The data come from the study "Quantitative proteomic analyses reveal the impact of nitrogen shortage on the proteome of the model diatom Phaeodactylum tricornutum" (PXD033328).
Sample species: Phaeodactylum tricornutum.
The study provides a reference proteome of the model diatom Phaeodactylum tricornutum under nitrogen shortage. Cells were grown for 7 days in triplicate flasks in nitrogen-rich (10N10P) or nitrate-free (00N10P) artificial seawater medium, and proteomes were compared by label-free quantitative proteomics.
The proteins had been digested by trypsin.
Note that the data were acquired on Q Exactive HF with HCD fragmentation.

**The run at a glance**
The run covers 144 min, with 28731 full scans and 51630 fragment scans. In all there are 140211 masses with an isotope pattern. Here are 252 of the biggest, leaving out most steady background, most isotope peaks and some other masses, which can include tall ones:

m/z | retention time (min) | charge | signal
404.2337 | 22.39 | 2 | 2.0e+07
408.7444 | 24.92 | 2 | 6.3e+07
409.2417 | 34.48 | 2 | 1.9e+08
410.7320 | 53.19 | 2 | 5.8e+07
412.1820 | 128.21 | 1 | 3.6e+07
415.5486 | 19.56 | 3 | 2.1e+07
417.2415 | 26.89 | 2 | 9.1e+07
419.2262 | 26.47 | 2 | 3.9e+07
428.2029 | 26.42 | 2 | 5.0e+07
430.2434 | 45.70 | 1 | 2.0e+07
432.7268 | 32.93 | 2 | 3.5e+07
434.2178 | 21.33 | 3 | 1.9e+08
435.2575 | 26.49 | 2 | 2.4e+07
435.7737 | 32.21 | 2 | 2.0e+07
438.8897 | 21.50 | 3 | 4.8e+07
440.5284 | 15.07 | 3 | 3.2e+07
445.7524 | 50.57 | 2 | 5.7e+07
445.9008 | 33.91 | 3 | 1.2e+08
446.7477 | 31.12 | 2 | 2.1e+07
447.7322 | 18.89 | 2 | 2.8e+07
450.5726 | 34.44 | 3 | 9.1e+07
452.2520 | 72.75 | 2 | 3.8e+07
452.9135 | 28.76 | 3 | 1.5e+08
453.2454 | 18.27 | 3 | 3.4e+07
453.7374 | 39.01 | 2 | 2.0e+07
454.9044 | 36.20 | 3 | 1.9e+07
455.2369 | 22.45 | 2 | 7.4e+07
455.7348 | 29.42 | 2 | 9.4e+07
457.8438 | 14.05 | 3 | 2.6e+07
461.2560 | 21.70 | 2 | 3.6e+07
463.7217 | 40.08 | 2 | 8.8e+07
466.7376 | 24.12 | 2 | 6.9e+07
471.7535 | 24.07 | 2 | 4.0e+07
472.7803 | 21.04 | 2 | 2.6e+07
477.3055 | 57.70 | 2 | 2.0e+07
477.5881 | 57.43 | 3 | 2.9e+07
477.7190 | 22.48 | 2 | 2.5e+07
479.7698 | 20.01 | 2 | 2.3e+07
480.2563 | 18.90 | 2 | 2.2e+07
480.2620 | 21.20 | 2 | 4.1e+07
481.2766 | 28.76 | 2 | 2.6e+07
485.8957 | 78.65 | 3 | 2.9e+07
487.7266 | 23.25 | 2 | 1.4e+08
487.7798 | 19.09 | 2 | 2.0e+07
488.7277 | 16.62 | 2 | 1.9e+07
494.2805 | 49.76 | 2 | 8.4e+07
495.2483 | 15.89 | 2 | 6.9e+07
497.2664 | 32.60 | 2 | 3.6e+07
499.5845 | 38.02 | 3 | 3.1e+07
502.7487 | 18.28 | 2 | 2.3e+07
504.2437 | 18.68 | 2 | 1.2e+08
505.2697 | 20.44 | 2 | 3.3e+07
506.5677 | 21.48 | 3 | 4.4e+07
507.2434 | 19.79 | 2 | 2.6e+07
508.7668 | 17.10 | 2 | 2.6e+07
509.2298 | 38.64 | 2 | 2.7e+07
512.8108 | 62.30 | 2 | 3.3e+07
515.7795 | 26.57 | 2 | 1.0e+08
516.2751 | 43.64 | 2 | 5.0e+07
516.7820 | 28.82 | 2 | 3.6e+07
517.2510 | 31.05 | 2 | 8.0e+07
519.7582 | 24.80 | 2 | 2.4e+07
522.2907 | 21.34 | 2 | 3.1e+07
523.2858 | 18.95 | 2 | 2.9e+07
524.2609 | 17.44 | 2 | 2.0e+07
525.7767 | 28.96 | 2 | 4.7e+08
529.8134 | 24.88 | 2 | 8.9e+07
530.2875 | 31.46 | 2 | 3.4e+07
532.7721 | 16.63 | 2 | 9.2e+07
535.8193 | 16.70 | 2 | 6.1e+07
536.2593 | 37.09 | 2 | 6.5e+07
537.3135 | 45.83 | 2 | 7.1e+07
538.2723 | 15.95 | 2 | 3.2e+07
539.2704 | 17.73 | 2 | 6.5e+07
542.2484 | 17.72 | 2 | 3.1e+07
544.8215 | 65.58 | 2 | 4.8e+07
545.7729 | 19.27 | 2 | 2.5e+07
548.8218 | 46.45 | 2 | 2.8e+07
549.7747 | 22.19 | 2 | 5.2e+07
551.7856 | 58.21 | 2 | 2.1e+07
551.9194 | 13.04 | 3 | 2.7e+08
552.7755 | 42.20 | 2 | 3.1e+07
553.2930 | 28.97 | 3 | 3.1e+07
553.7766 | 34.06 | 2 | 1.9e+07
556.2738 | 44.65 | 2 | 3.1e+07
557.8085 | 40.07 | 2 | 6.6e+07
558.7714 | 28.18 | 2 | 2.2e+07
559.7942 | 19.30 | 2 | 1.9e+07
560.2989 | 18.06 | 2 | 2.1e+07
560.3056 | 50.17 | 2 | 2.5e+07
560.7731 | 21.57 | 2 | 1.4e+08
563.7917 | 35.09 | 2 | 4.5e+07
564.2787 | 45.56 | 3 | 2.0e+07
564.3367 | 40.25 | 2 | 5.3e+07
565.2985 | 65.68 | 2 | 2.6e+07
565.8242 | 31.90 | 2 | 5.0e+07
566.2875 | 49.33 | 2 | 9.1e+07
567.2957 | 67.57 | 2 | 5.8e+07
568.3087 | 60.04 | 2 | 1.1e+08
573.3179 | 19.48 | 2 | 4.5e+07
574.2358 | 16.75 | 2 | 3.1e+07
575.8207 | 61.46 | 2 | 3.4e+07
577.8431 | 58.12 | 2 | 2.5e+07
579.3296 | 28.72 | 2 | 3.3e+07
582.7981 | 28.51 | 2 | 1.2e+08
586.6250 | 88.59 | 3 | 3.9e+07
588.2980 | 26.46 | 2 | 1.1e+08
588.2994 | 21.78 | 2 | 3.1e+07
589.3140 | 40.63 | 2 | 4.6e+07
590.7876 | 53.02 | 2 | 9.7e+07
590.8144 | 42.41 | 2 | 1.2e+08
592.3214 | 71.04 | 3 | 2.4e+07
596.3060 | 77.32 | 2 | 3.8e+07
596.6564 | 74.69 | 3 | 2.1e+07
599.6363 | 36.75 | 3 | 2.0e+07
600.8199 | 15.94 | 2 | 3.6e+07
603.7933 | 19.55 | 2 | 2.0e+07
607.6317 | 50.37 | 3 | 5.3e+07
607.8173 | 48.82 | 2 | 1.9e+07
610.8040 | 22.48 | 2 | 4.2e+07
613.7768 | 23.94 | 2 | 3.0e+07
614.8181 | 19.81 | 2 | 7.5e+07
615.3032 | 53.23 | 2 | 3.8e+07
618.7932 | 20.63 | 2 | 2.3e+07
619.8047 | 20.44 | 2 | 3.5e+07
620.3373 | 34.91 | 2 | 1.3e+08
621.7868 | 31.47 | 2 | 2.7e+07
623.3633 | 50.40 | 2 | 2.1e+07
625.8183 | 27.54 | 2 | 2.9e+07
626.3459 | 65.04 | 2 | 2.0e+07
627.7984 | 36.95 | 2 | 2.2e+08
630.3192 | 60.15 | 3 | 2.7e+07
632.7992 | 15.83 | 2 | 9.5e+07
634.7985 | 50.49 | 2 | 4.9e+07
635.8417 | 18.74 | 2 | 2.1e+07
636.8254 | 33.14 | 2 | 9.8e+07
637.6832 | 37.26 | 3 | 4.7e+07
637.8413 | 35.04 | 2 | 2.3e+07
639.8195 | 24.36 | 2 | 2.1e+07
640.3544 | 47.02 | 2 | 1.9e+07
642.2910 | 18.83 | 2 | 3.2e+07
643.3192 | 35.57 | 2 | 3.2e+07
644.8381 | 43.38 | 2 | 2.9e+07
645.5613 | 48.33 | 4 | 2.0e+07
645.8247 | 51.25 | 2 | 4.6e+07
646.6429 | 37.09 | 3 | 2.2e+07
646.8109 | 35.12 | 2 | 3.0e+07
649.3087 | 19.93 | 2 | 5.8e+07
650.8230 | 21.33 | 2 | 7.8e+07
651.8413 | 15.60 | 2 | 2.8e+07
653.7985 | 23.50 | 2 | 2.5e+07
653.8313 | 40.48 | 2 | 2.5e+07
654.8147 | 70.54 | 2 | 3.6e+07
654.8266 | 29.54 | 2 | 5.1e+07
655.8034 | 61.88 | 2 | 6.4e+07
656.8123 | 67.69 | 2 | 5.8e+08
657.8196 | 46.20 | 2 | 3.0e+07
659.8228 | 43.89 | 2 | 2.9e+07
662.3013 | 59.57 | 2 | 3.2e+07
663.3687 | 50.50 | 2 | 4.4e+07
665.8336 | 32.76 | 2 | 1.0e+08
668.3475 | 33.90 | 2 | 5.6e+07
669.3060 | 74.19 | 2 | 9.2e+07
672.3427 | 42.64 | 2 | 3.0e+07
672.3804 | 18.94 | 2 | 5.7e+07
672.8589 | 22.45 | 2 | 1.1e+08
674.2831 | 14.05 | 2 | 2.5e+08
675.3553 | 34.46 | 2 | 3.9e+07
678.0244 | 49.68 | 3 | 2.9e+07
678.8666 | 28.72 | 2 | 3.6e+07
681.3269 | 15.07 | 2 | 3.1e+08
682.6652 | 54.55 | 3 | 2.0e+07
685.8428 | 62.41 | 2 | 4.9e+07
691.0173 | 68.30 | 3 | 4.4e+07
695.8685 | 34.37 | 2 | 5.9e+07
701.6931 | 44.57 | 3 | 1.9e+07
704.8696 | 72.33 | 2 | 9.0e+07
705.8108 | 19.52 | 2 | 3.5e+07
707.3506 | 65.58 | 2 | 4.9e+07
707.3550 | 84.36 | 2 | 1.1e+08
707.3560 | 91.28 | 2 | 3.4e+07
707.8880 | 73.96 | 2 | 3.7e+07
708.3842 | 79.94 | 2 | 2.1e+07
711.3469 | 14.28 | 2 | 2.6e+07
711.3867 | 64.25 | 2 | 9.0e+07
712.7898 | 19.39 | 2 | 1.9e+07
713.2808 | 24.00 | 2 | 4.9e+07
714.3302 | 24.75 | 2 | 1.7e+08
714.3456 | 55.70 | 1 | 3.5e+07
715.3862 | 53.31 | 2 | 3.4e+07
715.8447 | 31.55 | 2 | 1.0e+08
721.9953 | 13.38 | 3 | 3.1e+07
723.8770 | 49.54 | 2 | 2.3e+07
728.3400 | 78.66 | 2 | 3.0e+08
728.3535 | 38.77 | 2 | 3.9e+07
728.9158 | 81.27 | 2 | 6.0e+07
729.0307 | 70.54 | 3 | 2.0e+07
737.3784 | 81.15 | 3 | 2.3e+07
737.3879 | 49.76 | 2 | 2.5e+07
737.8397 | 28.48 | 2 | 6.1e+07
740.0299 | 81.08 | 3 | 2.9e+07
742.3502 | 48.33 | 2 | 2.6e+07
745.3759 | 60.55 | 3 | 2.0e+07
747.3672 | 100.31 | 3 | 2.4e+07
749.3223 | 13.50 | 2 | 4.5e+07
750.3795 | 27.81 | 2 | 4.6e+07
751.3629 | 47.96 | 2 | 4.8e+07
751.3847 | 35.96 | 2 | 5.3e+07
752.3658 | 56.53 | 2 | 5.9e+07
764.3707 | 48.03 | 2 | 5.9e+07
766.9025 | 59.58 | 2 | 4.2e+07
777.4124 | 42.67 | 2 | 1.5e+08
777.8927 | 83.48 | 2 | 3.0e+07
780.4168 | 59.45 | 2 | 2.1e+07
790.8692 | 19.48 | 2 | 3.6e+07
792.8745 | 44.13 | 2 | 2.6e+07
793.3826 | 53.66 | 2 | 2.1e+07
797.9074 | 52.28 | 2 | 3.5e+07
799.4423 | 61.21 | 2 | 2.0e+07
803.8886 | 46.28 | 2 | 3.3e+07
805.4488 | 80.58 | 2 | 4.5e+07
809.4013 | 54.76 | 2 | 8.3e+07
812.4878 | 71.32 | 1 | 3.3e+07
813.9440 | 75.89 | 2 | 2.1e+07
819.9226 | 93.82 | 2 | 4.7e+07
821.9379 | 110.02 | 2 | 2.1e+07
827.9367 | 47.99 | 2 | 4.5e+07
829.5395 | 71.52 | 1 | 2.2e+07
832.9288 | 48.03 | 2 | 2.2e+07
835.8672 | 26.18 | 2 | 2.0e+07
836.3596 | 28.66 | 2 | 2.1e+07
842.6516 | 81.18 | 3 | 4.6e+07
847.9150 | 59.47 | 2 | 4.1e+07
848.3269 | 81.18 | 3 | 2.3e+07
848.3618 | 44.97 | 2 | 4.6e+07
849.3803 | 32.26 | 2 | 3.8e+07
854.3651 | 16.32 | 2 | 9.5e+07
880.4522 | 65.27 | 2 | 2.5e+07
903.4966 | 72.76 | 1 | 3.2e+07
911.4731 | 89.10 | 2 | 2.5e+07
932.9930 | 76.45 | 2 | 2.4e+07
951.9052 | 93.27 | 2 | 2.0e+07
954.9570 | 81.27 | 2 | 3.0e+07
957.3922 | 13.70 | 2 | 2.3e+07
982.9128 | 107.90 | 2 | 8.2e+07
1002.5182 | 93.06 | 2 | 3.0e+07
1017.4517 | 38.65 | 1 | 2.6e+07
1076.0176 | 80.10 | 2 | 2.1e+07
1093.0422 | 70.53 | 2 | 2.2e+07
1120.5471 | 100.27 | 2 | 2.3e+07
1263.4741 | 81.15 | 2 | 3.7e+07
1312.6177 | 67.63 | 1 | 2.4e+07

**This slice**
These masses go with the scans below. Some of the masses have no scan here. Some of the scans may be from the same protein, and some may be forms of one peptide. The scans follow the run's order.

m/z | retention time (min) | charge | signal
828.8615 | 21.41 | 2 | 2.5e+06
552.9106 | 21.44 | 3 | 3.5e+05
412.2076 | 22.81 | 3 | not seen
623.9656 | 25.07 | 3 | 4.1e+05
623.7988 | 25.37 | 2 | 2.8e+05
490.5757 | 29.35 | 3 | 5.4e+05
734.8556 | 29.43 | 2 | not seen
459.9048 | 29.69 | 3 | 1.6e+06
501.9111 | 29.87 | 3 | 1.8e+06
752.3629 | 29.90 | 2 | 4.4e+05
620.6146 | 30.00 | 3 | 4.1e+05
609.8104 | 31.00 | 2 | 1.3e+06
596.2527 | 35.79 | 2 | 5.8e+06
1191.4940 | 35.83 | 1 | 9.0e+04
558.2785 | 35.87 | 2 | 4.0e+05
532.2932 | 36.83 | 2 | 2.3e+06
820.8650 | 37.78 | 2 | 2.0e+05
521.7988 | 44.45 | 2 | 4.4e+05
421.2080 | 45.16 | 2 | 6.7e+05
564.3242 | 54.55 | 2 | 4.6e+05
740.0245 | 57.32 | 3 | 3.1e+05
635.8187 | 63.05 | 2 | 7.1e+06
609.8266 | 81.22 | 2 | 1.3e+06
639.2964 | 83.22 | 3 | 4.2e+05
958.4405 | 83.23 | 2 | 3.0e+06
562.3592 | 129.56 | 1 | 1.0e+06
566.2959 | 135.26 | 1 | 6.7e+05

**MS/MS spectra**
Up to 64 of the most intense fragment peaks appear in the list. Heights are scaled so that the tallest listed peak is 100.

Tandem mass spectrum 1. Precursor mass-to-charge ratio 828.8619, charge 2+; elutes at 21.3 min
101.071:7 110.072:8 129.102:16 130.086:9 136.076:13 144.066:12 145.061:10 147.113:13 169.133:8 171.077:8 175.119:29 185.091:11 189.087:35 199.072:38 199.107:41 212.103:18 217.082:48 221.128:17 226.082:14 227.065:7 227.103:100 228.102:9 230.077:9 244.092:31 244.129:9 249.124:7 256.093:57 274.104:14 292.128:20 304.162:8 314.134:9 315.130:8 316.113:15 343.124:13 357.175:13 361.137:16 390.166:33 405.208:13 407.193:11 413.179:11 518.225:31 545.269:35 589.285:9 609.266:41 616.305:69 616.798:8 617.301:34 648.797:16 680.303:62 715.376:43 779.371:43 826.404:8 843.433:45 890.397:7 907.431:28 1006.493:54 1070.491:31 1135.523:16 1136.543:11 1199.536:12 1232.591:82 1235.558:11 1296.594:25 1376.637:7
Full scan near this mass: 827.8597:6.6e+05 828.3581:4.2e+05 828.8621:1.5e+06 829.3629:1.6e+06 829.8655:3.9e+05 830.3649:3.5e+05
Fragment matches:
| m/z | ion |
|---|---|
| 175.119 | y1 |
| 304.162 | y2 |
| 405.208 | y3 |
| 609.266 | y5 |
| 680.303 | y6 |
| 779.371 | y7 |
| 907.431 | y8 |
| 1070.491 | y9 |
| 1199.536 | y10 |
| 1296.594 | y11 |
| 648.797 | y11²⁺ |
| 217.082 | b2 |
| 274.104 | b3 |
| 361.137 | b4 |
| 545.269 | y5-CH4SO |
| 616.305 | y6-CH4SO |
| 715.376 | y7-CH4SO |
| 843.433 | y8-CH4SO |
| 890.397 | y8-NH3 |
| 1006.493 | y9-CH4SO |
| 1232.591 | y11-CH4SO |
| 616.798 | y11-CH4SO²⁺ |
| 1376.637 | y13-CH4SO |
| 199.072 | b2-H2O |
| 256.093 | b3-H2O |
| 343.124 | b4-H2O |
| 189.087 | a2 |
| 314.134 | int(SPE) |
| 390.166 | int(PEY) |
| 518.225 | int(PEYQ) |
| 101.071 | imm(Q) |
| 136.076 | imm(Y) |
Plausible peptides:
- DTGSPEYQVAGM(+15.99)TER 0.99
Source protein: 30S ribosomal protein S15 (PTTT1_LOCUS47461, A0A8J9SE91)

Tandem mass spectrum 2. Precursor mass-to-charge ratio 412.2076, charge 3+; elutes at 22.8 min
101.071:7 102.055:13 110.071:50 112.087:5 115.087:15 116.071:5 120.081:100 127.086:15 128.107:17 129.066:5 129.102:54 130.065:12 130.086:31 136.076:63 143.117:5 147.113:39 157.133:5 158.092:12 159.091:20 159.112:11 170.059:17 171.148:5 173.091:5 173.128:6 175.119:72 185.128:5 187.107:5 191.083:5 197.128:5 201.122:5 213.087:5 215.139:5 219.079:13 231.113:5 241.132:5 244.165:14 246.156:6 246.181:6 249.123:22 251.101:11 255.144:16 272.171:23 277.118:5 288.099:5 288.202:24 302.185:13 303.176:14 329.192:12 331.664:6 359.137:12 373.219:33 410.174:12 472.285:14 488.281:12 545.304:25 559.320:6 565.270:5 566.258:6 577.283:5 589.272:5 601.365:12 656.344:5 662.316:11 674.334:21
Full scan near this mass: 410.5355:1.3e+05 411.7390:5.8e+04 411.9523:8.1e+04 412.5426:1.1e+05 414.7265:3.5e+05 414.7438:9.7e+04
Fragment matches:
| m/z | ion |
|---|---|
| 175.119 | y1 |
| 272.171 | y2 |
| 373.219 | y3 |
| 472.285 | y4 |
| 559.320 | y5 |
| 674.334 | y6 |
| 219.079 | b2 |
| 158.092 | y1-NH3 |
| 255.144 | y2-NH3 |
| 656.344 | y6-H2O |
| 288.099 | b3-H2O |
| 359.137 | b4-H2O |
| 191.083 | a2 |
| 112.087 | imm(R-NH3) |
Plausible peptides:
- M(+15.99)ASAIADSVTPR 0.99
Source protein: Chalcone isomerase domain-containing protein (PTTT1_LOCUS25054, A0A8J9TMZ6)

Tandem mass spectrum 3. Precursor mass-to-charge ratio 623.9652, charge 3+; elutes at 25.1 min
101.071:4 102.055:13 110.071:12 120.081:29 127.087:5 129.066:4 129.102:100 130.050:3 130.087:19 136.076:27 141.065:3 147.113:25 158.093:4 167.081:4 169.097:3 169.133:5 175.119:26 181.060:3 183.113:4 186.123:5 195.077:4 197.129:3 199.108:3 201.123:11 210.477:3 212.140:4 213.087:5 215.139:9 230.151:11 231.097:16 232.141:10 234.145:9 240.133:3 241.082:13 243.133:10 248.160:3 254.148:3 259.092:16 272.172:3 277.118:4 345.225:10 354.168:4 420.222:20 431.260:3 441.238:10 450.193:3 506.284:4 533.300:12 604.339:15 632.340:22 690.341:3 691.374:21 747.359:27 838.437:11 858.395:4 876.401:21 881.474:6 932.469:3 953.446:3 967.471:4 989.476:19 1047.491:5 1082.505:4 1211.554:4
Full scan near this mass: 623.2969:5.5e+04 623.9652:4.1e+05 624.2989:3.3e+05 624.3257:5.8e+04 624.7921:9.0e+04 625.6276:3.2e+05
Fragment matches:
| m/z | ion |
|---|---|
| 175.119 | y1 |
| 420.222 | y4 |
| 533.300 | y5 |
| 604.339 | y6 |
| 691.374 | y7 |
| 838.437 | y8 |
| 967.471 | y9 |
| 1082.505 | y10 |
| 1211.554 | y11 |
| 230.151 | b2 |
| 158.093 | y1-NH3 |
| 747.359 | y14-H2O²⁺ |
| 876.401 | y16-NH3²⁺ |
| 212.140 | b2-H2O |
| 102.055 | imm(E) |
| 120.081 | imm(F) |
Plausible peptides:
- TKEDGKEDEFSALSGTR 0.99
Source protein: ER membrane protein complex subunit 1 (PHATR_43900, B5Y4Q1)

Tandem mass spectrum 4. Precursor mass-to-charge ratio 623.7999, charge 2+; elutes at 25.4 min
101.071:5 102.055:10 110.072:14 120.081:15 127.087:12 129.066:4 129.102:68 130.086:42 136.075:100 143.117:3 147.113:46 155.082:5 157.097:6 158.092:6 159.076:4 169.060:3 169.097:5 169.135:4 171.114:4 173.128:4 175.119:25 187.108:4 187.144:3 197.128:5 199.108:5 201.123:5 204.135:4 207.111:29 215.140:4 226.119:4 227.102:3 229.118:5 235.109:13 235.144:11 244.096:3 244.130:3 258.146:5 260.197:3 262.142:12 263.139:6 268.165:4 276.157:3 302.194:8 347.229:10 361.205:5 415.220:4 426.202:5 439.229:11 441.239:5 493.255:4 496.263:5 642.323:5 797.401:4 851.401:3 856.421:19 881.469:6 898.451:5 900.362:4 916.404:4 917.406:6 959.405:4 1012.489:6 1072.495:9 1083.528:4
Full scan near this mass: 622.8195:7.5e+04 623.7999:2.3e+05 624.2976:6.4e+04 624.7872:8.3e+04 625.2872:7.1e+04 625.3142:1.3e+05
Fragment matches:
| m/z | ion |
|---|---|
| 147.113 | y1 |
| 260.197 | y2 |
| 347.229 | y3 |
| 797.401 | y7 |
| 898.451 | y8 |
| 1012.489 | y9 |
| 1083.528 | y10 |
| 235.109 | b2 |
| 900.362 | b8 |
| 129.102 | y1-H2O |
| 130.086 | y1-NH3 |
| 207.111 | a2 |
| 173.128 | int(SL-CO) |
| 201.123 | int(SL) |
| 229.118 | int(VE) |
| 102.055 | imm(E) |
| 136.075 | imm(Y) |
Plausible peptides:
- YANTAEVESLK with a sodium ion in place of a proton (+21.982 Da) (unlocalised) 0.90
Source protein: Chalcone isomerase domain-containing protein (PTTT1_LOCUS25054, A0A8J9TMZ6)

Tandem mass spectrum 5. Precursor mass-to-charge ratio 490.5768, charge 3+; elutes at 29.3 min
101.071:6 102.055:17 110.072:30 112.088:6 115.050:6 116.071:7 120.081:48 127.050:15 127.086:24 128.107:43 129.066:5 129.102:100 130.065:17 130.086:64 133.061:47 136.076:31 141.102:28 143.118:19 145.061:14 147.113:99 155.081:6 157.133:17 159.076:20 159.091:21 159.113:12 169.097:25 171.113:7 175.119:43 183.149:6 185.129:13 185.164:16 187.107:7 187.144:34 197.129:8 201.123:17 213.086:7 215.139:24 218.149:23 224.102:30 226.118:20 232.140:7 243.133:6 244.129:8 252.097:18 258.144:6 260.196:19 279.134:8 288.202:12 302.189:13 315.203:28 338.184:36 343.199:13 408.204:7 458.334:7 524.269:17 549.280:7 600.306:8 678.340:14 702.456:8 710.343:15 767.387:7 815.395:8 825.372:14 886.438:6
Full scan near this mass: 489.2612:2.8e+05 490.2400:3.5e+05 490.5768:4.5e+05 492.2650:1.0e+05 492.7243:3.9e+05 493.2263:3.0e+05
Fragment matches:
| m/z | ion |
|---|---|
| 147.113 | y1 |
| 218.149 | y2 |
| 315.203 | y3 |
| 678.340 | y6 |
| 815.395 | y7 |
| 408.204 | y7²⁺ |
| 886.438 | y8 |
| 600.306 | y11²⁺ |
| 129.102 | y1-H2O |
| 130.086 | y1-NH3 |
| 201.123 | y2-NH3 |
| 252.097 | b3-H2O |
| 145.061 | a2 |
| 226.118 | int(GPA) |
| 102.055 | imm(E) |
| 110.072 | imm(H) |
| 120.081 | imm(F) |
Plausible peptides:
- DGPALEAHESFPAK with an M+1 precursor 0.99
Source protein: diaminopimelate epimerase (PTTT1_LOCUS53138, A0A8J9XAB5)

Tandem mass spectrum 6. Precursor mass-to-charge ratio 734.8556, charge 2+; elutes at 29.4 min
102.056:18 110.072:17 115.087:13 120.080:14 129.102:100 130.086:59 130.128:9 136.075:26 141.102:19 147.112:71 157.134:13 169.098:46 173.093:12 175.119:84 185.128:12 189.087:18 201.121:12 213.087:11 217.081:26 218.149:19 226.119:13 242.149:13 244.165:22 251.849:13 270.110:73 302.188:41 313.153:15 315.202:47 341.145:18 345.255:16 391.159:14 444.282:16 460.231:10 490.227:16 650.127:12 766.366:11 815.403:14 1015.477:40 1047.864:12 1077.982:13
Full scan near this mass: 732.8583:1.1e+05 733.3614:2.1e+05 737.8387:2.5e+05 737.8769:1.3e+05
Fragment matches:
| m/z | ion |
|---|---|
| 147.112 | y1 |
| 218.149 | y2 |
| 315.202 | y3 |
| 815.403 | y7 |
| 1015.477 | y9 |
| 270.110 | b3 |
| 341.145 | b4 |
| 129.102 | y1-H2O |
| 130.086 | y1-NH3 |
| 201.121 | y2-NH3 |
| 313.153 | a4 |
| 226.119 | int(GPA) |
| 102.056 | imm(E) |
| 110.072 | imm(H) |
| 120.080 | imm(F) |
Plausible peptides:
- DGPALEAHESFPAK 0.95
Source protein: diaminopimelate epimerase (PTTT1_LOCUS53138, A0A8J9XAB5)

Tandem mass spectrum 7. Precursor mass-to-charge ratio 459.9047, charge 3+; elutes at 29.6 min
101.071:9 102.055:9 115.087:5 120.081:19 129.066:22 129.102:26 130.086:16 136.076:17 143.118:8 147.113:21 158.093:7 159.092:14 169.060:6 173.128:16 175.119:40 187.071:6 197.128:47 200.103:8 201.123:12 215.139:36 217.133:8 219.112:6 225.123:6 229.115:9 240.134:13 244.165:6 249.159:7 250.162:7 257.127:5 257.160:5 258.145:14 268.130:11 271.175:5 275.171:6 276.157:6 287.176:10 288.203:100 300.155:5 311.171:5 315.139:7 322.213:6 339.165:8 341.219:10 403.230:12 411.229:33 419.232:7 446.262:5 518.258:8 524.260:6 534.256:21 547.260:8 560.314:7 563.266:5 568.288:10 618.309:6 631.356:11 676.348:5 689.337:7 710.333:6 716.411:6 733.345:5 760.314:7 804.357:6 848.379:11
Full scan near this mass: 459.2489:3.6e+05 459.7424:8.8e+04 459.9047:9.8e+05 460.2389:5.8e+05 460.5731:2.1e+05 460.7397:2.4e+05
Fragment matches: no assignments
Plausible peptides: no reliable match

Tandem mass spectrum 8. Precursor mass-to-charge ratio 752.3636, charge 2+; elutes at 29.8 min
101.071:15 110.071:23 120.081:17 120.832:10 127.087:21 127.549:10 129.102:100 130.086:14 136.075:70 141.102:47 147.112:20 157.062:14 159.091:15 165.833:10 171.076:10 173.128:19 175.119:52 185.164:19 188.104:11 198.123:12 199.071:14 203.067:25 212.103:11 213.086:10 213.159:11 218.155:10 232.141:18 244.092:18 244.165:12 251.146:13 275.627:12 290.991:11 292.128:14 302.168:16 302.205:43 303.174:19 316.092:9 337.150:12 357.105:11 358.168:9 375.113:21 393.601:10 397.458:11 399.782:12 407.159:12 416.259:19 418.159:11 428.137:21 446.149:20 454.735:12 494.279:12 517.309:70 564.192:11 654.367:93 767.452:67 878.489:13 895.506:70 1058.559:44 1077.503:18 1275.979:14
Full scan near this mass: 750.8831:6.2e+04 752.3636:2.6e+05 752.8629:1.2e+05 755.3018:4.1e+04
Fragment matches:
| m/z | ion |
|---|---|
| 175.119 | y1 |
| 232.141 | y2 |
| 303.174 | y3 |
| 416.259 | y4 |
| 517.309 | y5 |
| 654.367 | y6 |
| 767.452 | y7 |
| 895.506 | y8 |
| 1058.559 | y9 |
| 203.067 | b2 |
| 375.113 | b4 |
| 446.149 | b5 |
| 878.489 | y8-NH3 |
| 357.105 | b4-H2O |
| 428.137 | b5-H2O |
| 244.092 | int(DGA) |
| 292.128 | int(YQ) |
| 101.071 | imm(Q) |
| 110.071 | imm(H) |
| 136.075 | imm(Y) |
Plausible peptides:
- SDDGAYQIHTLAGR 0.99
Source protein: diaminopimelate epimerase (PTTT1_LOCUS53138, A0A8J9XAB5)

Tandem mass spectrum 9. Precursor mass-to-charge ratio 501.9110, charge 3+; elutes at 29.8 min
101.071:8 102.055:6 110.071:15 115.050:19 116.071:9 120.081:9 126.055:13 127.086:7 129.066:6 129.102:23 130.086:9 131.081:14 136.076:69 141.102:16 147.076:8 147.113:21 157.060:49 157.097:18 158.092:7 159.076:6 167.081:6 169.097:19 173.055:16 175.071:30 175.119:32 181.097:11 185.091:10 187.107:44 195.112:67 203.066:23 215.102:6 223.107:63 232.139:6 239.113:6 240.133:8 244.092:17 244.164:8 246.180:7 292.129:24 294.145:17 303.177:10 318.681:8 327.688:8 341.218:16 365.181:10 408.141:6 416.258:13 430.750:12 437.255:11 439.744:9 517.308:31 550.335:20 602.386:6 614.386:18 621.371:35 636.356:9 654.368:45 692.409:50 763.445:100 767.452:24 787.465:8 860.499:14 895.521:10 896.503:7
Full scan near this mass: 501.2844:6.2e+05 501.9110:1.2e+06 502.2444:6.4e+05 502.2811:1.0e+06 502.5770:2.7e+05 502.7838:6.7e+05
The same neutral mass as scan 8, at another charge and at about the same time. Recurring here: that scan's b2, y1, y2, y3, y4, y5, y6 and y7.
Fragment matches:
| m/z | ion |
|---|---|
| 175.119 | y1 |
| 232.139 | y2 |
| 303.177 | y3 |
| 416.258 | y4 |
| 517.308 | y5 |
| 654.368 | y6 |
| 327.688 | y6²⁺ |
| 767.452 | y7 |
| 203.066 | b2 |
| 158.092 | y1-NH3 |
| 636.356 | y6-H2O |
| 318.681 | y6-H2O²⁺ |
| 439.744 | y8-NH3²⁺ |
| 175.071 | a2 |
| 244.092 | int(DGA) |
| 292.129 | int(GAY) |
| 101.071 | imm(Q) |
| 110.071 | imm(H) |
| 136.076 | imm(Y) |
Plausible peptides:
- SDDGAYQIHTLAGR 0.99
Source protein: diaminopimelate epimerase (PTTT1_LOCUS53138, A0A8J9XAB5)

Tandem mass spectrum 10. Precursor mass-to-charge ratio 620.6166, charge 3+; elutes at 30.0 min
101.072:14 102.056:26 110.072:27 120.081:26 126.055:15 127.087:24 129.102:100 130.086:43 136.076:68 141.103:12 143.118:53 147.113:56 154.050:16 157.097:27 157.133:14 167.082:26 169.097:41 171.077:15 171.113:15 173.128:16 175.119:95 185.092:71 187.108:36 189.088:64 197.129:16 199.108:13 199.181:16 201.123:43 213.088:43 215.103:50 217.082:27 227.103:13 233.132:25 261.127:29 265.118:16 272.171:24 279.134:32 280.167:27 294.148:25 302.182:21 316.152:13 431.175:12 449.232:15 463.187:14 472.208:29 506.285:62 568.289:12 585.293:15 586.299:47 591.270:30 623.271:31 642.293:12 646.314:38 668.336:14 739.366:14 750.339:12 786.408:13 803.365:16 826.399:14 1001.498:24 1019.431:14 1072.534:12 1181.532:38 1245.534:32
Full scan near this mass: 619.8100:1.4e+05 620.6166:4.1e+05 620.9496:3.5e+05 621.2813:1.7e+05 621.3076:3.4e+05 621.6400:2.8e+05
Fragment matches:
| m/z | ion |
|---|---|
| 175.119 | y1 |
| 472.208 | y3 |
| 585.293 | y4 |
| 803.365 | y6 |
| 1019.431 | y8 |
| 1245.534 | y10 |
| 623.271 | y10²⁺ |
| 217.082 | b2 |
| 739.366 | y6-CH4SO |
| 826.399 | y7-CH4SO |
| 1181.532 | y10-CH4SO |
| 591.270 | y10-CH4SO²⁺ |
| 189.088 | a2 |
| 102.056 | imm(E) |
| 110.072 | imm(H) |
Plausible peptides:
- SEPSLTPEESAM(+15.99)LC(+57.02)HR 0.85
Source protein: diaminopimelate epimerase (PTTT1_LOCUS53138, A0A8J9XAB5)

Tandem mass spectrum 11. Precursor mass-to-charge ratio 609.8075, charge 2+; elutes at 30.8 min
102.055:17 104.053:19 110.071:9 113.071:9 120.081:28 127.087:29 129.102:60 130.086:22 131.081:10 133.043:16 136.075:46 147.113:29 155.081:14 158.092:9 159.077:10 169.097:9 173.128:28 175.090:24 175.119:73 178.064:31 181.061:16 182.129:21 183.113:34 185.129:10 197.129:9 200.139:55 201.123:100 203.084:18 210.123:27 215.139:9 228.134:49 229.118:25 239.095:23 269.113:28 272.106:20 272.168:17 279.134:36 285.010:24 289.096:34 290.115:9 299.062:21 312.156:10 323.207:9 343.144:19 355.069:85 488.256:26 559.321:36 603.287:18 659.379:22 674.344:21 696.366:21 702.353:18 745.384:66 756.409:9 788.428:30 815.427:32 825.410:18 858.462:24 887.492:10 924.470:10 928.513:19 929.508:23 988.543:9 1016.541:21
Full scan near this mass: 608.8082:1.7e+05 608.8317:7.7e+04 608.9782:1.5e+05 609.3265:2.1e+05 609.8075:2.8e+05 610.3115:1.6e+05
Against scan 2, this peptide measures about 16.00 Da lighter. Recurring here: scan 2's y1, y2, y5 and y6. Moved by the same mass: scan 2's b2 to 203.084.
Fragment matches:
| m/z | ion |
|---|---|
| 175.119 | y1 |
| 272.168 | y2 |
| 559.321 | y5 |
| 674.344 | y6 |
| 745.384 | y7 |
| 858.462 | y8 |
| 929.508 | y9 |
| 1016.541 | y10 |
| 203.084 | b2 |
| 290.115 | b3 |
| 158.092 | y1-NH3 |
| 272.106 | b3-H2O |
| 343.144 | b4-H2O |
| 175.090 | a2 |
| 104.053 | imm(M) |
Plausible peptides:
- MASAIADSVTPR 0.90
Source protein: Chalcone isomerase domain-containing protein (PTTT1_LOCUS25054, A0A8J9TMZ6)

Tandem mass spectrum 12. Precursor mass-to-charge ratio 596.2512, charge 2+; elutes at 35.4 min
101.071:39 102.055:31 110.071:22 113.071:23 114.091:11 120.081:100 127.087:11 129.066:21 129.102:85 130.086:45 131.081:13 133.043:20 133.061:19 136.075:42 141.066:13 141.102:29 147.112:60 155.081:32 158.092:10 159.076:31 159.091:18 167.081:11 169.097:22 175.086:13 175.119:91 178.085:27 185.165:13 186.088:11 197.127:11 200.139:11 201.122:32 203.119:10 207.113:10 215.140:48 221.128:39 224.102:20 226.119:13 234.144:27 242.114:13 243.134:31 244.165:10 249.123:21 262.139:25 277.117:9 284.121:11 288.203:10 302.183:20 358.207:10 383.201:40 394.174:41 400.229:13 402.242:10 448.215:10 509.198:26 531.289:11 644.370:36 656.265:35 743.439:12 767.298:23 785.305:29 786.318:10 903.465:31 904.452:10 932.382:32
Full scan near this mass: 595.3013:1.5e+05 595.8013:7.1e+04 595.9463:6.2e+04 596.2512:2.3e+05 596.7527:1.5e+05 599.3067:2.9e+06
Fragment matches:
| m/z | ion |
|---|---|
| 147.112 | y1 |
| 234.144 | y2 |
| 394.174 | y3 |
| 509.198 | y4 |
| 656.265 | y5 |
| 785.305 | y6 |
| 932.382 | y7 |
| 159.076 | b2 |
| 129.102 | y1-H2O |
| 130.086 | y1-NH3 |
| 767.298 | y6-H2O |
| 141.066 | b2-H2O |
| 242.114 | b3-H2O |
| 131.081 | a2 |
| 102.055 | imm(E) |
| 120.081 | imm(F) |
| 133.043 | imm(C(cam)) |
Plausible peptides:
- GTTFEFDC(+57.02)SK 0.99
Source protein: Chalcone isomerase domain-containing protein (PTTT1_LOCUS25054, A0A8J9TMZ6)
Apparently also in the isolation window: TGQC(+57.02)VLENIR (2+), giving y1 175.119, y2 288.203, y3 402.242, y4 531.289, y5 644.370, y6 743.439, y7 903.465

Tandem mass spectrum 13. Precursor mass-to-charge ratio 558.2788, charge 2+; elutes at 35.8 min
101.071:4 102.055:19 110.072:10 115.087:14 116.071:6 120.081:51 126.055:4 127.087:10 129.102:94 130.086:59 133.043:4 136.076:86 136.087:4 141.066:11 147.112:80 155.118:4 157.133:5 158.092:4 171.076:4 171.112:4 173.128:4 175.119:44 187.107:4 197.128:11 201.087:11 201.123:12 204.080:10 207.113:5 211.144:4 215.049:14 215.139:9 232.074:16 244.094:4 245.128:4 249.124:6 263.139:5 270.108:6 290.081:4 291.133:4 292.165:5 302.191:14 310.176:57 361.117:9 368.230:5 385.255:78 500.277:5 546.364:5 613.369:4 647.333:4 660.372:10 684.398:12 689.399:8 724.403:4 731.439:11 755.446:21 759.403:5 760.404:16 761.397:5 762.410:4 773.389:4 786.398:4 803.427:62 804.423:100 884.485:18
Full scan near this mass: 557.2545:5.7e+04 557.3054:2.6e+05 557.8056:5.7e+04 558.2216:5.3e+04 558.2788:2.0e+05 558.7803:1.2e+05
Fragment matches:
| m/z | ion |
|---|---|
| 175.119 | y1 |
| 385.255 | y3 |
| 500.277 | y4 |
| 613.369 | y5 |
| 684.398 | y6 |
| 755.446 | y7 |
| 884.485 | y8 |
| 232.074 | b2 |
| 361.117 | b3 |
| 158.092 | y1-NH3 |
| 368.230 | y3-NH3 |
| 204.080 | a2 |
| 102.055 | imm(E) |
| 133.043 | imm(C(cam)) |
Plausible peptides:
- AC(+57.02)EAAIDPLR 0.99
Source protein: homogentisate 1,2-dioxygenase (PTTT1_LOCUS20706, A0A8J9S4D7)

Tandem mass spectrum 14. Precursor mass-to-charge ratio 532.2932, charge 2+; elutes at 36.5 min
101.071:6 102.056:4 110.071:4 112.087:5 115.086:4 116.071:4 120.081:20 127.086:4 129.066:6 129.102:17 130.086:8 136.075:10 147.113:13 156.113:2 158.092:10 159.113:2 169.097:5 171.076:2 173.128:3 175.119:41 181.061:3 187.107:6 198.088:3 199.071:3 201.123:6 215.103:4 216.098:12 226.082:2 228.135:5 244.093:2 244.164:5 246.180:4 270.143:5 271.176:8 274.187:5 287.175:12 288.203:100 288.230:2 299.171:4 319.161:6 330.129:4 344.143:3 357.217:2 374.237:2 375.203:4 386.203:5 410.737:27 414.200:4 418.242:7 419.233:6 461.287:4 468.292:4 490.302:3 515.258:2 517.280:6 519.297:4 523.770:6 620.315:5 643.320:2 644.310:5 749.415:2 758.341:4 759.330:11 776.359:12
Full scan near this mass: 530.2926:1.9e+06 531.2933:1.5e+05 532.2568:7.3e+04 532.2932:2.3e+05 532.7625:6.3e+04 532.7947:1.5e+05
Fragment matches:
| m/z | ion |
|---|---|
| 147.113 | y1 |
| 246.180 | y2 |
| 374.237 | y3 |
| 749.415 | y6 |
| 216.098 | b2 |
| 129.102 | y1-H2O |
| 130.086 | y1-NH3 |
| 357.217 | y3-NH3 |
| 198.088 | b2-H2O |
| 199.071 | b2-NH3 |
| 287.175 | a3 |
| 523.770 | parent-NH3²⁺ |
| 101.071 | imm(Q) |
| 102.056 | imm(E) |
| 120.081 | imm(F) |
Plausible peptides:
- TNVEFVQVK 0.99
Source protein: diaminopimelate epimerase (PTTT1_LOCUS53138, A0A8J9XAB5)

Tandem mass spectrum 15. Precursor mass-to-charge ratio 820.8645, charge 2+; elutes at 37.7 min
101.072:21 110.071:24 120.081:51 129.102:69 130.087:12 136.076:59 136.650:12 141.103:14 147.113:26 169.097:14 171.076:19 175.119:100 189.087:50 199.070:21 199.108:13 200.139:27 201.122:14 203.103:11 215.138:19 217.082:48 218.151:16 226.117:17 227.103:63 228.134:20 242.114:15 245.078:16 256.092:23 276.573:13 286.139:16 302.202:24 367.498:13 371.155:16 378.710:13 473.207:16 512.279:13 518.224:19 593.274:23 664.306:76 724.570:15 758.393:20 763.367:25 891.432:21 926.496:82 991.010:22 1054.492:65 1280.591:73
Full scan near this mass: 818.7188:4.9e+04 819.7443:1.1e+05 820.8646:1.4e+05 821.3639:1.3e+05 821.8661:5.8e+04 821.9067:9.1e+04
Relative to scan 1, this peptide measures about 15.99 Da lighter. Shared peaks include that scan's b2 and y1. Moved by the same mass: that scan's y5 to 593.274, y6 to 664.306, y7 to 763.367, y8 to 891.432, y9 to 1054.492.
Fragment matches:
| m/z | ion |
|---|---|
| 175.119 | y1 |
| 593.274 | y5 |
| 664.306 | y6 |
| 763.367 | y7 |
| 891.432 | y8 |
| 1054.492 | y9 |
| 1280.591 | y11 |
| 217.082 | b2 |
| 199.070 | b2-H2O |
| 256.092 | b3-H2O |
| 189.087 | a2 |
| 199.108 | int(PE-CO) |
| 200.139 | int(QV-CO) |
| 227.103 | int(PE) |
| 228.134 | int(QV) |
| 242.114 | int(GSP) |
| 371.155 | int(GSPE) |
| 518.224 | int(PEYQ) |
| 101.072 | imm(Q) |
| 136.076 | imm(Y) |
Plausible peptides:
- DTGSPEYQVAGMTER 0.99
Source protein: 30S ribosomal protein S15 (PTTT1_LOCUS47461, A0A8J9SE91)

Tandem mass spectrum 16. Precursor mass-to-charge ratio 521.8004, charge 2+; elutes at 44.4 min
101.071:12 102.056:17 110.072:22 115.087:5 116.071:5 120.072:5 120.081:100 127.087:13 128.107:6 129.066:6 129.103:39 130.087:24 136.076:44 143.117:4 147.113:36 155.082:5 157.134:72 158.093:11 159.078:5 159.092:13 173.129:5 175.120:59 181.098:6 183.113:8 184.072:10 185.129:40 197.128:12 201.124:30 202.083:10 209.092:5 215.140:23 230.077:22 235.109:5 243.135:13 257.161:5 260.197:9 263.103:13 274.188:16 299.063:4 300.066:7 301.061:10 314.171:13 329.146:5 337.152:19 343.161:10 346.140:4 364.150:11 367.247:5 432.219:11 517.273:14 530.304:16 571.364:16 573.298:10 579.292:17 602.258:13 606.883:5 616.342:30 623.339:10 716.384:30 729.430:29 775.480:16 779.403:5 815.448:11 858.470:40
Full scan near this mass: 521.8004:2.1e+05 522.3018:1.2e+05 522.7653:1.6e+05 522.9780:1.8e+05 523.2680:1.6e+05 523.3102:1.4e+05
Fragment matches:
| m/z | ion |
|---|---|
| 175.120 | y1 |
| 274.188 | y2 |
| 517.273 | y4 |
| 616.342 | y5 |
| 729.430 | y6 |
| 858.470 | y7 |
| 185.129 | b2 |
| 314.171 | b3 |
| 158.093 | y1-NH3 |
| 257.161 | y2-NH3 |
| 623.339 | b6-NH3 |
| 157.134 | a2 |
| 343.161 | int(VNE) |
| 102.056 | imm(E) |
Plausible peptides:
- ALEIVNEVR 0.99
Source protein: Dynamin GTPase (DYN1, B7G3L7)

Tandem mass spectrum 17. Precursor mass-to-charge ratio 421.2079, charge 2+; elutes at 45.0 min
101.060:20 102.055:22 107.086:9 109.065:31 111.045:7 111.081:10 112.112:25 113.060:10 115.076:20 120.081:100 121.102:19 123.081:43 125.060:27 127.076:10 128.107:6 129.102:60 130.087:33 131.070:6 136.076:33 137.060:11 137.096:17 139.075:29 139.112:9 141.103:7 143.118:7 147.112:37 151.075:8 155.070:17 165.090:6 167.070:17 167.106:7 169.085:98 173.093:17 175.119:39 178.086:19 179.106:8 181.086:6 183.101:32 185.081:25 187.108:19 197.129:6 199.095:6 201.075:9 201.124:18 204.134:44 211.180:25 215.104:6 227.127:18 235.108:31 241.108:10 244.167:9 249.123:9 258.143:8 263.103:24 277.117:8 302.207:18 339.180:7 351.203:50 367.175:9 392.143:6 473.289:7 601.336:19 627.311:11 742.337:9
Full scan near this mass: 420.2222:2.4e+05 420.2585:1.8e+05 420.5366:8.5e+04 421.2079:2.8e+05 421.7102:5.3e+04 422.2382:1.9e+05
Fragment matches:
| m/z | ion |
|---|---|
| 147.112 | y1 |
| 204.134 | y2 |
| 351.203 | y3 |
| 627.311 | y5 |
| 742.337 | y6 |
| 215.104 | b2 |
| 129.102 | y1-H2O |
| 130.087 | y1-NH3 |
| 187.108 | a2 |
| 392.143 | int(DFE) |
| 102.055 | imm(E) |
| 120.081 | imm(F) |
Plausible peptides:
- VDFEFGK 0.98
Source protein: NADH dehydrogenase [ubiquinone] 1 beta subcomplex subunit 11, mitochondrial (PTTT1_LOCUS29844, A0A8J9SBR9)

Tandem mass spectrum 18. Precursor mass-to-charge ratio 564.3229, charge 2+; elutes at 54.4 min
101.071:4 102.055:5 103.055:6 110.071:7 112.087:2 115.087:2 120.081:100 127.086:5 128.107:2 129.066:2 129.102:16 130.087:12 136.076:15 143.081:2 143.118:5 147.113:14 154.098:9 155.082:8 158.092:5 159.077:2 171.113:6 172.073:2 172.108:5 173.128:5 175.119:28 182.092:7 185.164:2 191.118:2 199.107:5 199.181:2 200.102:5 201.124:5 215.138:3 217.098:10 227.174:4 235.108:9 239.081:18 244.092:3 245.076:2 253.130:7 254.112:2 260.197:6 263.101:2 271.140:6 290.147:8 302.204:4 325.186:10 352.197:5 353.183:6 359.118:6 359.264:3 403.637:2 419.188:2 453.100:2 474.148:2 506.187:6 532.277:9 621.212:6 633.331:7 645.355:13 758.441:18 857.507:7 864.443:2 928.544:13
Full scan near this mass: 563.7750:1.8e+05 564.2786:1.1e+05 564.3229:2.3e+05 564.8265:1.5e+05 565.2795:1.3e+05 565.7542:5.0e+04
Fragment matches:
| m/z | ion |
|---|---|
| 175.119 | y1 |
| 290.147 | y2 |
| 419.188 | y3 |
| 532.277 | y4 |
| 645.355 | y5 |
| 758.441 | y6 |
| 857.507 | y7 |
| 928.544 | y8 |
| 200.102 | b2 |
| 271.140 | b3 |
| 158.092 | y1-NH3 |
| 182.092 | b2-H2O |
| 253.130 | b3-H2O |
| 254.112 | b3-NH3 |
| 352.197 | b4-H2O |
| 353.183 | b4-NH3 |
| 101.071 | a1 |
| 172.108 | a2 |
| 102.055 | imm(E) |
| 112.087 | imm(R-NH3) |
Plausible peptides:
- QAAVLILEDR 0.99
Source protein: ER membrane protein complex subunit 1 (PHATR_43900, B5Y4Q1)

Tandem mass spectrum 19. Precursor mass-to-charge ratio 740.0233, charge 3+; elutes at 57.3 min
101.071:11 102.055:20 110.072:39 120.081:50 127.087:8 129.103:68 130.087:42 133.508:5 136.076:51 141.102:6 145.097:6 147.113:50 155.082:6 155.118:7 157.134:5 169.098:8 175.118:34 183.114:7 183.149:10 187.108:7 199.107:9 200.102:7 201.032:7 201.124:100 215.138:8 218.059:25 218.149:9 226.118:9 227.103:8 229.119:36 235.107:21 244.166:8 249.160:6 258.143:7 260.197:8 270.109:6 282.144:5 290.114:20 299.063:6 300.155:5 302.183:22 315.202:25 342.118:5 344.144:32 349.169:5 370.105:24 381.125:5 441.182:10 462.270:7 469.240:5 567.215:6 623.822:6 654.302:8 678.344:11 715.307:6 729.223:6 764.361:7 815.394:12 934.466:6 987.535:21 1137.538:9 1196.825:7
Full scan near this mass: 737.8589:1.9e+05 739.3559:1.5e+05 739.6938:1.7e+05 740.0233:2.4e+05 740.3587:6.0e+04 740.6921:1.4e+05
Fragment matches:
| m/z | ion |
|---|---|
| 147.113 | y1 |
| 218.149 | y2 |
| 315.202 | y3 |
| 462.270 | y4 |
| 678.344 | y6 |
| 229.119 | b2 |
| 344.144 | b3 |
| 129.103 | y1-H2O |
| 130.087 | y1-NH3 |
| 201.124 | a2 |
| 127.087 | int(GP-CO) |
| 141.102 | int(PA-CO) |
| 155.082 | int(GP) |
| 169.098 | int(PA) |
| 226.118 | int(GPA) |
| 235.107 | int(SF) |
| 258.143 | int(EK) |
| 270.109 | int(DGP) |
| 102.055 | imm(E) |
| 110.072 | imm(H) |
| 120.081 | imm(F) |
Plausible peptides:
- DIDFEKDGPALEAHESFPAK with an M+2 precursor 0.90
Source protein: diaminopimelate epimerase (PTTT1_LOCUS53138, A0A8J9XAB5)

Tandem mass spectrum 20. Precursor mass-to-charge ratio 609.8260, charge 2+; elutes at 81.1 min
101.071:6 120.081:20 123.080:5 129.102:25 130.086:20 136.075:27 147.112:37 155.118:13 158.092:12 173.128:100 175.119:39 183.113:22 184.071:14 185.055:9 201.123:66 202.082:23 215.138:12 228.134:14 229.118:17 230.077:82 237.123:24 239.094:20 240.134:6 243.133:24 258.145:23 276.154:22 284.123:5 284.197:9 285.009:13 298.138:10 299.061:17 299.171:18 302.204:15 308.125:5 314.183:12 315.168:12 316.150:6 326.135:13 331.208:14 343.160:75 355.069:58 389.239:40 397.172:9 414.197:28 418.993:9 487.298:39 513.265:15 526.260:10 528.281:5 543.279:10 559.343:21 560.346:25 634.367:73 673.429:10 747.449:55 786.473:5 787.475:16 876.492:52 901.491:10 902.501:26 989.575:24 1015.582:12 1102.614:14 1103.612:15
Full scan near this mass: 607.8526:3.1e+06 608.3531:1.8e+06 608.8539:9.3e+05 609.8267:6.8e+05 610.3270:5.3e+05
Fragment matches:
| m/z | ion |
|---|---|
| 175.119 | y1 |
| 331.208 | y3 |
| 487.298 | y5 |
| 634.367 | y6 |
| 747.449 | y7 |
| 876.492 | y8 |
| 989.575 | y9 |
| 230.077 | b2 |
| 343.160 | b3 |
| 158.092 | y1-NH3 |
| 314.183 | y3-NH3 |
| 326.135 | b3-NH3 |
| 202.082 | a2 |
| 315.168 | a3 |
| 120.081 | imm(F) |
Plausible peptides:
- NDLEIFGVGVR 0.99
Source protein: Chalcone isomerase domain-containing protein (PTTT1_LOCUS25054, A0A8J9TMZ6)

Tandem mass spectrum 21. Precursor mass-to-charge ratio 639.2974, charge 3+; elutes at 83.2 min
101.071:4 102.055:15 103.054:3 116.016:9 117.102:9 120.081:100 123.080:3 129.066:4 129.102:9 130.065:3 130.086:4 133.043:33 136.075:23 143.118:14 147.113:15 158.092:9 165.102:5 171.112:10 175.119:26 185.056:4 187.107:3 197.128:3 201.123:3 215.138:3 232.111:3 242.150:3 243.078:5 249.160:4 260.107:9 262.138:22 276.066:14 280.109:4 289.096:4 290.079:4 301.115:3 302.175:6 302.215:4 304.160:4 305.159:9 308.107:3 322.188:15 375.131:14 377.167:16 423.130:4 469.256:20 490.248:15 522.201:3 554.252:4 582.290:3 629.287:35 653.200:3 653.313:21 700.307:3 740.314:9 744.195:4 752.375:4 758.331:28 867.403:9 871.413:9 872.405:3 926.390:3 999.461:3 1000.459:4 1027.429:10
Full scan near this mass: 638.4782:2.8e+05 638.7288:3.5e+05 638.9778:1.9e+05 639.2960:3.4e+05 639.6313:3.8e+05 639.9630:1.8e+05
Fragment matches:
| m/z | ion |
|---|---|
| 147.113 | y1 |
| 262.138 | y2 |
| 377.167 | y3 |
| 490.248 | y4 |
| 653.313 | y5 |
| 752.375 | y6 |
| 867.403 | y7 |
| 1027.429 | y8 |
| 171.112 | b2 |
| 129.102 | y1-H2O |
| 130.086 | y1-NH3 |
| 582.290 | b7-H2O |
| 143.118 | a2 |
| 101.071 | int(GA-CO) |
| 129.066 | int(GA) |
| 242.150 | int(LGA) |
| 276.066 | int(C(+57.02)D) |
| 280.109 | int(FC(+57.02)-CO) |
| 308.107 | int(FC(+57.02)) |
| 375.131 | int(C(+57.02)DV) |
| 423.130 | int(FC(+57.02)D) |
| 522.201 | int(FC(+57.02)DV) |
| 120.081 | imm(F) |
| 133.043 | imm(C(cam)) |
| 136.075 | imm(Y) |
Plausible peptides:
- VASDGLGAAFC(+57.02)DVYLDDK 0.99
Source protein: Chalcone isomerase domain-containing protein (PTTT1_LOCUS25054, A0A8J9TMZ6)

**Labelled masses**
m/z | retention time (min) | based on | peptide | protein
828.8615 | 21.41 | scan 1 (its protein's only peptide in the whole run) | DTGSPEYQVAGM(+15.99)TER | 30S ribosomal protein S15 (A0A8J9SE91) (rests on one peptide)
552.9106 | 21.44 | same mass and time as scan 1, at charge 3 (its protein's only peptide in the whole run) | DTGSPEYQVAGM(+15.99)TER | 30S ribosomal protein S15 (A0A8J9SE91) (rests on one peptide)
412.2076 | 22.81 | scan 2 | M(+15.99)ASAIADSVTPR | Chalcone isomerase domain-containing protein (A0A8J9TMZ6)
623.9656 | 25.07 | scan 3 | TKEDGKEDEFSALSGTR | ER membrane protein complex subunit 1 (B5Y4Q1)
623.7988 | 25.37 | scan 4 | YANTAEVESLK, carrying a sodium ion in place of a proton (+21.982 Da) at an undetermined site | Chalcone isomerase domain-containing protein (A0A8J9TMZ6)
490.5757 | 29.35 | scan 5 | DGPALEAHESFPAK with an M+1 precursor | diaminopimelate epimerase (A0A8J9XAB5)
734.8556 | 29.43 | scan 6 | DGPALEAHESFPAK | diaminopimelate epimerase (A0A8J9XAB5)
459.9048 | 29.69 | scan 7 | not assigned | -
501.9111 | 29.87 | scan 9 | SDDGAYQIHTLAGR | diaminopimelate epimerase (A0A8J9XAB5)
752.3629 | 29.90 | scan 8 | SDDGAYQIHTLAGR | diaminopimelate epimerase (A0A8J9XAB5)
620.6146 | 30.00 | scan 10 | SEPSLTPEESAM(+15.99)LC(+57.02)HR | diaminopimelate epimerase (A0A8J9XAB5)
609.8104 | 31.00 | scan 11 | MASAIADSVTPR | Chalcone isomerase domain-containing protein (A0A8J9TMZ6)
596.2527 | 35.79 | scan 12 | GTTFEFDC(+57.02)SK | Chalcone isomerase domain-containing protein (A0A8J9TMZ6)
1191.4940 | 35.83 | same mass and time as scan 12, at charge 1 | GTTFEFDC(+57.02)SK | Chalcone isomerase domain-containing protein (A0A8J9TMZ6)
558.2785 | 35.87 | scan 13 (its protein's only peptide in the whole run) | AC(+57.02)EAAIDPLR | homogentisate 1,2-dioxygenase (A0A8J9S4D7) (rests on one peptide)
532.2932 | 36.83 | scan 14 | TNVEFVQVK | diaminopimelate epimerase (A0A8J9XAB5)
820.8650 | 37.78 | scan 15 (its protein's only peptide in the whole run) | DTGSPEYQVAGMTER | 30S ribosomal protein S15 (A0A8J9SE91) (rests on one peptide)
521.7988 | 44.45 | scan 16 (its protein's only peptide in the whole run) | ALEIVNEVR | DYN1 (rests on one peptide)
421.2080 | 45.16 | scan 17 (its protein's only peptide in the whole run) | VDFEFGK | NADH dehydrogenase [ubiquinone] 1 beta subcomplex subunit 11, mitochondrial (A0A8J9SBR9) (rests on one peptide)
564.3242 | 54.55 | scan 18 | QAAVLILEDR | ER membrane protein complex subunit 1 (B5Y4Q1)
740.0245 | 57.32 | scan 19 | DIDFEKDGPALEAHESFPAK with an M+2 precursor | diaminopimelate epimerase (A0A8J9XAB5)
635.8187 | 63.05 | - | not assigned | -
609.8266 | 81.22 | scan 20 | NDLEIFGVGVR | Chalcone isomerase domain-containing protein (A0A8J9TMZ6)
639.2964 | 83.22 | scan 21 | VASDGLGAAFC(+57.02)DVYLDDK | Chalcone isomerase domain-containing protein (A0A8J9TMZ6)
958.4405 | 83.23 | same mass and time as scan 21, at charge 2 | VASDGLGAAFC(+57.02)DVYLDDK | Chalcone isomerase domain-containing protein (A0A8J9TMZ6)
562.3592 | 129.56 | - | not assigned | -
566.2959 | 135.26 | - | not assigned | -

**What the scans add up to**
- Scans 2, 4, 11, 12, 20 and 21: 5 peptides of Chalcone isomerase domain-containing protein (PTTT1_LOCUS25054, A0A8J9TMZ6). These scans cover residues 36-46, 110-132, 148-157 and 172-189 of its 206 residues.
- Scans 3 and 18: 2 peptides of ER membrane protein complex subunit 1 (PHATR_43900, B5Y4Q1). These scans cover residues 465-474 and 580-596 of its 882 residues.
- Scans 5, 6, 8, 9, 10, 14 and 19: 5 peptides of diaminopimelate epimerase (PTTT1_LOCUS53138, A0A8J9XAB5). These scans cover residues 65-80, 141-154 and 226-254 of its 334 residues.